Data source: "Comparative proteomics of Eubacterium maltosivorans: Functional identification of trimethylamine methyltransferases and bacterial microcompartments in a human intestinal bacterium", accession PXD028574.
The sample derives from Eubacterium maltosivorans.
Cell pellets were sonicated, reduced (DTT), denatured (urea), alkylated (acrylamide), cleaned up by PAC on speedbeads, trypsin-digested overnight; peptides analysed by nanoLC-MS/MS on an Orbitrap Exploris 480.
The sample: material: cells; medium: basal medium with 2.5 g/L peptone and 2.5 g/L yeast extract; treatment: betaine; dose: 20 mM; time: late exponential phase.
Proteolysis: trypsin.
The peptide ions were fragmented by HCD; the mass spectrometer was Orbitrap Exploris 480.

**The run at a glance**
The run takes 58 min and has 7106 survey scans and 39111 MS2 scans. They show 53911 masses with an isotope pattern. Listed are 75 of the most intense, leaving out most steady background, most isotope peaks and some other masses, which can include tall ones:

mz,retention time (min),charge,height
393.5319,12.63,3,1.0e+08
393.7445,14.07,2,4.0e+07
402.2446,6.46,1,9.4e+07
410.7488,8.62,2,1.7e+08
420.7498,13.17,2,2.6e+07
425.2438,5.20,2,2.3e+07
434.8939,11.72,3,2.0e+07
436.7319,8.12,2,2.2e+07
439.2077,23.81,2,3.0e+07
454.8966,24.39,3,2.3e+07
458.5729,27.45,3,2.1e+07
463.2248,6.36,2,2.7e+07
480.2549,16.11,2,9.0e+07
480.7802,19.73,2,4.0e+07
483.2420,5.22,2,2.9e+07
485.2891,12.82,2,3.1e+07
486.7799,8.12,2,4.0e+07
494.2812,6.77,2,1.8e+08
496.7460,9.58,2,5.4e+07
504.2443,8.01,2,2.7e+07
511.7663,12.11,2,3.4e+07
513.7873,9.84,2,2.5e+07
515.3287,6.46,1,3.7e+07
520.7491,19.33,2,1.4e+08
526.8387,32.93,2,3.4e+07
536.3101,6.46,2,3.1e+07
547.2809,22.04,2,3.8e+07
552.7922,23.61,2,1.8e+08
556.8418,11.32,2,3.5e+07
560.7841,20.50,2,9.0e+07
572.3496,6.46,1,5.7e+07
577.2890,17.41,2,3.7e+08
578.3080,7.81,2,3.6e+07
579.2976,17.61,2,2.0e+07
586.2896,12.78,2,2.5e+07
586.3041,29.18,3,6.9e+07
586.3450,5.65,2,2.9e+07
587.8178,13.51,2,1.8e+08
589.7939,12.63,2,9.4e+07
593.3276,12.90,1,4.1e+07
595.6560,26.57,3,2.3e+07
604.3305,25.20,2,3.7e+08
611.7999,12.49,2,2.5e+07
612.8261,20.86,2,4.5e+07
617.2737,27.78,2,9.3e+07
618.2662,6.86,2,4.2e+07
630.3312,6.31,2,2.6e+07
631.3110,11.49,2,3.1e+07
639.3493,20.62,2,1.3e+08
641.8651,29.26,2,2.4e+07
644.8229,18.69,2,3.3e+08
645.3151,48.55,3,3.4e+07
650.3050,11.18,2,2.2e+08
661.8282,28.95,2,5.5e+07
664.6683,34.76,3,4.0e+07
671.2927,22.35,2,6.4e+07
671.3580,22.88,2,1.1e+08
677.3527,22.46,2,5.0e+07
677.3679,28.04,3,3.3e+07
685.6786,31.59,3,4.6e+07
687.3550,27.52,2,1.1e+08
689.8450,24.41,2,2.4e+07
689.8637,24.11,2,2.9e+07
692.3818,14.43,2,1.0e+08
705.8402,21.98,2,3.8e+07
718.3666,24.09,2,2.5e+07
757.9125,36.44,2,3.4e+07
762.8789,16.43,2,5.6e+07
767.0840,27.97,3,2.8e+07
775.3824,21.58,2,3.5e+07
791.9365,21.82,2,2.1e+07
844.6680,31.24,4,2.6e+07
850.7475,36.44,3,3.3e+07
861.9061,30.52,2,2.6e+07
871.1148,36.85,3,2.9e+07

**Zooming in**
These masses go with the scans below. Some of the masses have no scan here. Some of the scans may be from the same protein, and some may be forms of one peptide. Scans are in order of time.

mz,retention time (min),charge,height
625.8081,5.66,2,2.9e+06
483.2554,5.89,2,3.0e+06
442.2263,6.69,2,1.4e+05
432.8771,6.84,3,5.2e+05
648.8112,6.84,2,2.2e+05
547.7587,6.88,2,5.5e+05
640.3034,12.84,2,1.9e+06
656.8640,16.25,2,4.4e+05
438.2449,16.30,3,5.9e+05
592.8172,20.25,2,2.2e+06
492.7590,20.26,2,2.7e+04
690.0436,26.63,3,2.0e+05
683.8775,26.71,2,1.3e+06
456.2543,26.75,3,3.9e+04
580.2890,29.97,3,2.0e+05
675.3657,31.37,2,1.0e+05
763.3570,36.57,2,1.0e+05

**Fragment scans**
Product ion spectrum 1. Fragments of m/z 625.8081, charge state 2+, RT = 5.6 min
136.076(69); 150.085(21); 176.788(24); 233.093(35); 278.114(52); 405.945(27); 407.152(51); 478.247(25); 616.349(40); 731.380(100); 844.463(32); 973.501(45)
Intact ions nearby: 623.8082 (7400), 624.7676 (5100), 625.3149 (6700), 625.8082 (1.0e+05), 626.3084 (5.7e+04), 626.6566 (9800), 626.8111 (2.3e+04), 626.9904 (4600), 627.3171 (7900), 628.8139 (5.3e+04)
First choice: YNEIDAQNKR
Certainty: very likely, 90%
Not ruled out: nothing close
Source protein: YicC family protein (CPZ25_006725, A0A4P9C8D9)
Labelled peaks: 731.38 = y6; 136.08 = Imm-Y; 278.11 = b2; 407.15 = b3; 973.50 = y8; 616.35 = y5; 844.46 = y7; 478.25 = y8-H2O^2+

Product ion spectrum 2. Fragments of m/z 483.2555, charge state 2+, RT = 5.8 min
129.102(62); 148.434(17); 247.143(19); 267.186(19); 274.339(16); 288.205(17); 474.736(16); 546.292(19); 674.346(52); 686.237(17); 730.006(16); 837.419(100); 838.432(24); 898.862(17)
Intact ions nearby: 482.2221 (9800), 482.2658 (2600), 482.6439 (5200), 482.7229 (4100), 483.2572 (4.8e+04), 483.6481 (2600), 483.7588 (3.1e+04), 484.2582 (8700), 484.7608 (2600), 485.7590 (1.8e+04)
First choice: KYQEELR
Certainty: near certain, 99%
Not ruled out: nothing close
Source protein: YicC family protein (CPZ25_006725, A0A4P9C8D9)
Labelled peaks: 837.42 = y6; 674.35 = y5; 546.29 = y4; 288.21 = y2; 474.74 = precursor-NH3^2+

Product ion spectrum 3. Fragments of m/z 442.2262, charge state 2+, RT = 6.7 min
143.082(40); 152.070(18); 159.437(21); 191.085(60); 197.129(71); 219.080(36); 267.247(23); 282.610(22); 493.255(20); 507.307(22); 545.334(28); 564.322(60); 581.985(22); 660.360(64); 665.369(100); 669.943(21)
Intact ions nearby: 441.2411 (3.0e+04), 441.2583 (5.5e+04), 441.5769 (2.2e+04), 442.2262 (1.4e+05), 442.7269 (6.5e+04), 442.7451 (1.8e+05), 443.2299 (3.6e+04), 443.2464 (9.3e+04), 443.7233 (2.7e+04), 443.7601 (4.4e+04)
First choice: SMTGFGRK
Certainty: very likely, 90%
Not ruled out: nothing close
Source protein: YicC family protein (CPZ25_006725, A0A4P9C8D9)
Labelled peaks: 665.37 = y6; 191.09 = a2; 564.32 = y5; 219.08 = b2; 507.31 = y4

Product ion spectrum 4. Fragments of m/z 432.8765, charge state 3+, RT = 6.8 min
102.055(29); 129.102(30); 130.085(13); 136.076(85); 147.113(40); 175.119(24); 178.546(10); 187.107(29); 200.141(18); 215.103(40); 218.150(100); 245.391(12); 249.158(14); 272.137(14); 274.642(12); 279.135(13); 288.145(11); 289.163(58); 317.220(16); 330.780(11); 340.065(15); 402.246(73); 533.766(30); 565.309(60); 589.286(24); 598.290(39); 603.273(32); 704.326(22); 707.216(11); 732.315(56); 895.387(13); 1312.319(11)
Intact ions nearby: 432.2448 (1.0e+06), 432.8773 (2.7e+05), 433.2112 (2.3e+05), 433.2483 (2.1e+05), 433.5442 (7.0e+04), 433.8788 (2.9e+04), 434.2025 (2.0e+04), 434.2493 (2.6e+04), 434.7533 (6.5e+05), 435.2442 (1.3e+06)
First choice: TERSEEYINR
Certainty: near certain, 99%
Not ruled out: nothing close
Source protein: Pyruvate kinase (pyk, A0A4P9C721)
Labelled peaks: 136.08 = Imm-Y; 402.25 = y3; 565.31 = y4; 289.16 = y2; 732.32 = b6; 598.29 = y9^2+; 603.27 = b5; 533.77 = y8^2+; 102.06 = Imm-E; 175.12 = y1; 589.29 = y9-H2O^2+; 704.33 = a6; 272.14 = y2-NH3; 895.39 = b7; 274.64 = y4-NH3^2+

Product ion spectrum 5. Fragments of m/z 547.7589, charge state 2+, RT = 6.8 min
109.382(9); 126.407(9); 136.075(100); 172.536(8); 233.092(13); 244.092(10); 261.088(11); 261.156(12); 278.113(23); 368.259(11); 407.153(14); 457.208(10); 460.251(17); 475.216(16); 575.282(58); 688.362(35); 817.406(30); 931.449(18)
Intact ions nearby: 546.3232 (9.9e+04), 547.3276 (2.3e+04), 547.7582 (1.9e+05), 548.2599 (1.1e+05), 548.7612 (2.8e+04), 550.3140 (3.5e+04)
Compared with scan 1, the neutral mass is about 156.10 Da lighter. The peaks in common include that scan's b2 and b3. Moved by the same mass: scan 1's y5 to 460.25 (y4 here), y6 to 575.28 (y5 here), y7 to 688.36 (y6 here), y8 to 817.41 (y7 here).
First choice: YNEIDAQNK
Certainty: near certain, 99%
Not ruled out: nothing close
Source protein: YicC family protein (CPZ25_006725, A0A4P9C8D9)
Labelled peaks: 136.08 = Imm-Y; 575.28 = y5; 688.36 = y6; 817.41 = y7; 278.11 = b2; 931.45 = y8; 460.25 = y4; 407.15 = b3; 261.16 = y2; 261.09 = b2-NH3; 244.09 = int NE

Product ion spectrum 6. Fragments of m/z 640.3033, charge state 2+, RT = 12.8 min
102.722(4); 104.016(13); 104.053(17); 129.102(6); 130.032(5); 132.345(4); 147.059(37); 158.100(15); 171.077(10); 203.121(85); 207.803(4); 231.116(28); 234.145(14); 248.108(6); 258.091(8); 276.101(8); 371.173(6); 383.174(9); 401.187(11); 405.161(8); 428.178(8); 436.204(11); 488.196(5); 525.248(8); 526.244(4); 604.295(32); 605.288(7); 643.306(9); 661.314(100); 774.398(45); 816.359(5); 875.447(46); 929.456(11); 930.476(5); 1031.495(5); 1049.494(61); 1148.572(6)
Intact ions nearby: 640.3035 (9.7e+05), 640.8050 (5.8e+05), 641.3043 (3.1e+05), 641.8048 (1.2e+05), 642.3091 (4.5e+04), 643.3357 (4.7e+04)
First choice: MVC[Propionamide]TLGPASDSK
Certainty: very likely, 90%
Not ruled out: nothing close
Source protein: Pyruvate kinase (pyk, A0A4P9C721)
Labelled peaks: 661.31 = y7; 203.12 = a2; 1049.49 = y10; 875.45 = y9; 774.40 = y8; 604.30 = y6; 231.12 = b2; 104.05 = Imm-M; 234.15 = y2; 436.20 = y4; 643.31 = y7-H2O; 525.25 = y10^2+; 276.10 = int C[Propionamide]T; 405.16 = b3; 258.09 = int C[Propionamide]T-H2O; 129.10 = y1-H2O; 248.11 = int C[Propionamide]T-CO; 1148.57 = y11; 488.20 = b4-H2O

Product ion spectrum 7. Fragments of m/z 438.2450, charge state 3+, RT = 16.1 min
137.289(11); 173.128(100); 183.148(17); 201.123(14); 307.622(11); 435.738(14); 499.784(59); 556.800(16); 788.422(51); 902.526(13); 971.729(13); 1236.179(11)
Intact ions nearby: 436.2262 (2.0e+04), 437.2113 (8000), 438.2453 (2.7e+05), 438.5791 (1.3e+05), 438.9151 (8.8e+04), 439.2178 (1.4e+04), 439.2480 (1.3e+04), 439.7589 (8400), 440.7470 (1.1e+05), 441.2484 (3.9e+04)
First choice: SLNPIEENIRK
Certainty: very likely, 90%
Not ruled out: nothing close
Source protein: YicC family protein (CPZ25_006725, A0A4P9C8D9)
Labelled peaks: 173.13 = a2; 499.78 = y8^2+; 788.42 = y6; 556.80 = y9^2+; 201.12 = b2

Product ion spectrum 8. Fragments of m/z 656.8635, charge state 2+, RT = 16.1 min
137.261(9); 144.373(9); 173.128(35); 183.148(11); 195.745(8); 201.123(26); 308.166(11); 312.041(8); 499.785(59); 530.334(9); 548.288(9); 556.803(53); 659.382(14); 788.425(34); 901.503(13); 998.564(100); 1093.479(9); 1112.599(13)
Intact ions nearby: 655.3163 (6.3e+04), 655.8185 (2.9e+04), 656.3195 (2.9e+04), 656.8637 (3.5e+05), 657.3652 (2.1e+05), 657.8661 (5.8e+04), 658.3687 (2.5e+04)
The same neutral mass as scan 7, in a different charge state and at about the same time. The peaks in common include scan 7's b2, y6, y8^2+ and y9^2+.
First choice: SLNPIEENIRK
Certainty: near certain, 99%
Not ruled out: nothing close
Source protein: YicC family protein (CPZ25_006725, A0A4P9C8D9)
Labelled peaks: 998.56 = y8; 499.79 = y8^2+; 556.80 = y9^2+; 173.13 = a2; 788.43 = y6; 201.12 = b2; 659.38 = y5; 901.50 = y7; 1112.60 = y9; 548.29 = y9-NH3^2+; 530.33 = y4

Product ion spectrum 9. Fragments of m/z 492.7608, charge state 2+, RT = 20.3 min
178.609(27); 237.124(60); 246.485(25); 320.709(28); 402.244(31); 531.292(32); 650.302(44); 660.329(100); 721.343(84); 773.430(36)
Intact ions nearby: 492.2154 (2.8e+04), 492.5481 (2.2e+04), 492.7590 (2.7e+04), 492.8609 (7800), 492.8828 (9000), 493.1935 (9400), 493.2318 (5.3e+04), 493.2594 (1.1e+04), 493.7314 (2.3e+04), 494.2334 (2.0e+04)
First choice: NPIEENIR
Certainty: near certain, 99%
Not ruled out: nothing close
Source protein: YicC family protein (CPZ25_006725, A0A4P9C8D9)
Labelled peaks: 660.33 = y5; 773.43 = y6; 531.29 = y4; 402.24 = y3

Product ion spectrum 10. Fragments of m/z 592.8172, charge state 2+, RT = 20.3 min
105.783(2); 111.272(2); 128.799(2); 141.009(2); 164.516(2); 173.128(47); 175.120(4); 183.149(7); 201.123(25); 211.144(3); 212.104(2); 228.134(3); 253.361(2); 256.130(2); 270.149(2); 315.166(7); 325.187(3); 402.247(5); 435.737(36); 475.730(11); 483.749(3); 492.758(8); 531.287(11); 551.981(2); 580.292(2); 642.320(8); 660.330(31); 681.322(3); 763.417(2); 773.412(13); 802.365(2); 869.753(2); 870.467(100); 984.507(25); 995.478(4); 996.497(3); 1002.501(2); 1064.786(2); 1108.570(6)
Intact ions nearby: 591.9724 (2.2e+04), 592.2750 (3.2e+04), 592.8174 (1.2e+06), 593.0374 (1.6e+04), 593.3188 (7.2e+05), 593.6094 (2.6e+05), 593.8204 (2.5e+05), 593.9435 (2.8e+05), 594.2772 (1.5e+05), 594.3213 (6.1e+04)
Compared with scan 8, the neutral mass is about 128.09 Da lighter. Recurring here: that scan's b2. Moved by the same mass: scan 8's y4 to 402.25 (y3 here), y5 to 531.29 (y4 here), y6 to 660.33 (y5 here), y7 to 773.41 (y6 here), y8 to 870.47 (y7 here).
First choice: SLNPIEENIR
Certainty: near certain, 99%
Not ruled out: nothing close
Source protein: YicC family protein (CPZ25_006725, A0A4P9C8D9)
Labelled peaks: 870.47 = y7; 173.13 = a2; 435.74 = y7^2+; 660.33 = y5; 201.12 = b2; 984.51 = y8; 773.41 = y6; 531.29 = y4; 492.76 = y8^2+; 642.32 = y5-H2O; 183.15 = int PI-CO; 315.17 = b3; 402.25 = y3; 175.12 = y1; 211.14 = int PI; 228.13 = int LN; 325.19 = int LNP; 483.75 = y8-H2O^2+; 212.10 = int NP

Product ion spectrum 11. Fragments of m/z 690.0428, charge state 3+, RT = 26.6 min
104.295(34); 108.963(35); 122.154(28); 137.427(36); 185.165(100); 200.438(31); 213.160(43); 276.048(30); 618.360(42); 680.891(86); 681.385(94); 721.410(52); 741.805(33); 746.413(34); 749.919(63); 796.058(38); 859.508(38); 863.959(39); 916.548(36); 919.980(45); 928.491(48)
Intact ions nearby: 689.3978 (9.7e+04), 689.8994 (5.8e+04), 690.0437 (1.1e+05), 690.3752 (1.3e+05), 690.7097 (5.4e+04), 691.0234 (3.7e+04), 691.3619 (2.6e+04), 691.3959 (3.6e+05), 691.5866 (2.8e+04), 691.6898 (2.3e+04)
First choice: VLENNGGGNIQIISKIENR
Certainty: very likely, 90%
Not ruled out: nothing close
Source protein: Pyruvate kinase (pyk, A0A4P9C721)
Labelled peaks: 185.17 = a2; 749.92 = y14^2+; 721.41 = y13^2+; 928.49 = y17^2+; 919.98 = y17-NH3^2+; 213.16 = b2; 863.96 = y16^2+; 859.51 = y7; 746.41 = y6

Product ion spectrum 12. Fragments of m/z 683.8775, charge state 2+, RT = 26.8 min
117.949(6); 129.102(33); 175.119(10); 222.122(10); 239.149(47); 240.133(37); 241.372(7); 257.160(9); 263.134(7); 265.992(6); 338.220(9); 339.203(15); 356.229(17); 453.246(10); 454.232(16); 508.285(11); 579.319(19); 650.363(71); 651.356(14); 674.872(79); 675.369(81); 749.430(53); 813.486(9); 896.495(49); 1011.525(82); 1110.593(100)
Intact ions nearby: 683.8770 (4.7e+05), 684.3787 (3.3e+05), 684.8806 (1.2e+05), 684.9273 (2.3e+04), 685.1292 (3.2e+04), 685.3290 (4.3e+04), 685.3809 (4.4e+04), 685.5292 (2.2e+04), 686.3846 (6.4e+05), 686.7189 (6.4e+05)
First choice: QKVDFVAASFVR
Certainty: near certain, 99%
Not ruled out: nothing close
Source protein: Pyruvate kinase (pyk, A0A4P9C721)
Labelled peaks: 1110.59 = y10; 1011.53 = y9; 675.37 = precursor-NH3^2+; 674.87 = precursor-H2O^2+; 650.36 = y6; 749.43 = y7; 896.50 = y8; 239.15 = b2-H2O; 240.13 = b2-NH3; 579.32 = y5; 356.23 = b3; 454.23 = b4-NH3; 339.20 = b3-NH3; 508.29 = y4; 175.12 = y1; 453.25 = b4-H2O; 257.16 = b2; 338.22 = b3-H2O

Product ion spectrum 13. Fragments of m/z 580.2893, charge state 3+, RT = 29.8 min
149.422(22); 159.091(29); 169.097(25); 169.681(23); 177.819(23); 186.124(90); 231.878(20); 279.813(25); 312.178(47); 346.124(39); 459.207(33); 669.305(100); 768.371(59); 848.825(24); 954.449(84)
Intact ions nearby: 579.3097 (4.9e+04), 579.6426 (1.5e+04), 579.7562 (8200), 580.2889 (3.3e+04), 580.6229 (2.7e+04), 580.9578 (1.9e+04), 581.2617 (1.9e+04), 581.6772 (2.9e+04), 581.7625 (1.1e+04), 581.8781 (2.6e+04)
First choice: NVTEDLIWVGANDHR
Certainty: very likely, 90%
Not ruled out: nothing close
Source protein: FprA family A-type flavoprotein (CPZ25_000960, A0A4P9C5U6)
Labelled peaks: 669.31 = y6; 186.12 = a2; 954.45 = y8; 768.37 = y7; 312.18 = y2; 346.12 = int TED; 459.21 = int TEDL; 159.09 = Imm-W

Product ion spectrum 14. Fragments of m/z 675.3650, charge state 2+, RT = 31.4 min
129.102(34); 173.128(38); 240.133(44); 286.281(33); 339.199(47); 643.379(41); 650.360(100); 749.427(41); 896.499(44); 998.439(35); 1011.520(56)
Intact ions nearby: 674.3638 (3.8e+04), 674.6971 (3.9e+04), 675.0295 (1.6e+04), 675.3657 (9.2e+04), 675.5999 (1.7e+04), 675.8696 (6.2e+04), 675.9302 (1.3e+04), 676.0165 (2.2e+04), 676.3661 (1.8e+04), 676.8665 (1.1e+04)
Against scan 12, this peptide measures about 17.03 Da lighter. Recurring here: scan 12's y6, y7, y8 and y9. Shifted by that mass: scan 12's b2 to 240.13, b3 to 339.20.
First choice: [Gln->pyro-Glu]-QKVDFVAASFVR
Certainty: very likely, 90%
Not ruled out: nothing close
Source protein: Pyruvate kinase (pyk, A0A4P9C721)
Labelled peaks: 650.36 = y6; 1011.52 = y9; 339.20 = b3; 896.50 = y8; 240.13 = b2; 749.43 = y7

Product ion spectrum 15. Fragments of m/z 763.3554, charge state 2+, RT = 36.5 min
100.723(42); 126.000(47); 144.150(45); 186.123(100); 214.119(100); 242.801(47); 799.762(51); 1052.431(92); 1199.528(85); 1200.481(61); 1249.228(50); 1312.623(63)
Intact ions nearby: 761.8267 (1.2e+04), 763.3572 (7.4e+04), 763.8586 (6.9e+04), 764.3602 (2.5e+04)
First choice: NVLFDTVDWSACR
Certainty: very likely, 90%
Not ruled out: nothing close
Source protein: FprA family A-type flavoprotein (CPZ25_000960, A0A4P9C5U6)
Labelled peaks: 186.12 = a2; 214.12 = b2; 1052.43 = y9; 1199.53 = y10; 1312.62 = y11

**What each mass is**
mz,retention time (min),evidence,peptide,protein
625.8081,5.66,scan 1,YNEIDAQNKR,YicC family protein (A0A4P9C8D9)
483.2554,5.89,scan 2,KYQEELR,YicC family protein (A0A4P9C8D9)
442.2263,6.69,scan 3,SMTGFGRK,YicC family protein (A0A4P9C8D9)
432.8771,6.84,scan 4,TERSEEYINR,pyk
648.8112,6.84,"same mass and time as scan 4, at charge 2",TERSEEYINR,pyk
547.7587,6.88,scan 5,YNEIDAQNK,YicC family protein (A0A4P9C8D9)
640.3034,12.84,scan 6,MVC[Propionamide]TLGPASDSK,pyk
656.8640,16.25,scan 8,SLNPIEENIRK,YicC family protein (A0A4P9C8D9)
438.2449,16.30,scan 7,SLNPIEENIRK,YicC family protein (A0A4P9C8D9)
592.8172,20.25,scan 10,SLNPIEENIR,YicC family protein (A0A4P9C8D9)
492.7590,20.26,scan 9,NPIEENIR,YicC family protein (A0A4P9C8D9)
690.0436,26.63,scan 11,VLENNGGGNIQIISKIENR,pyk
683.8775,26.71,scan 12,QKVDFVAASFVR,pyk
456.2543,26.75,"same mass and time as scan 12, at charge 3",QKVDFVAASFVR,pyk
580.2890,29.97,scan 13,NVTEDLIWVGANDHR,FprA family A-type flavoprotein (A0A4P9C5U6)
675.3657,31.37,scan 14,[Gln->pyro-Glu]-QKVDFVAASFVR,pyk
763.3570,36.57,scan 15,NVLFDTVDWSACR,FprA family A-type flavoprotein (A0A4P9C5U6)

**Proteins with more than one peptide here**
- Scans 1, 2, 3, 5, 7, 8, 9 and 10: 7 peptides of YicC family protein (CPZ25_006725, A0A4P9C8D9). These scans cover residues 3-10, 40-50, 67-76 and 183-189 of its 293 residues.
- Scans 4, 6, 11, 12 and 14: 4 peptides of Pyruvate kinase (pyk, A0A4P9C721). These scans cover residues 6-17, 182-193, 204-222 and 333-342 of its 580 residues.
- Scans 13 and 15: 2 peptides of FprA family A-type flavoprotein (CPZ25_000960, A0A4P9C5U6). These scans cover residues 6-20 and 46-58 of its 407 residues.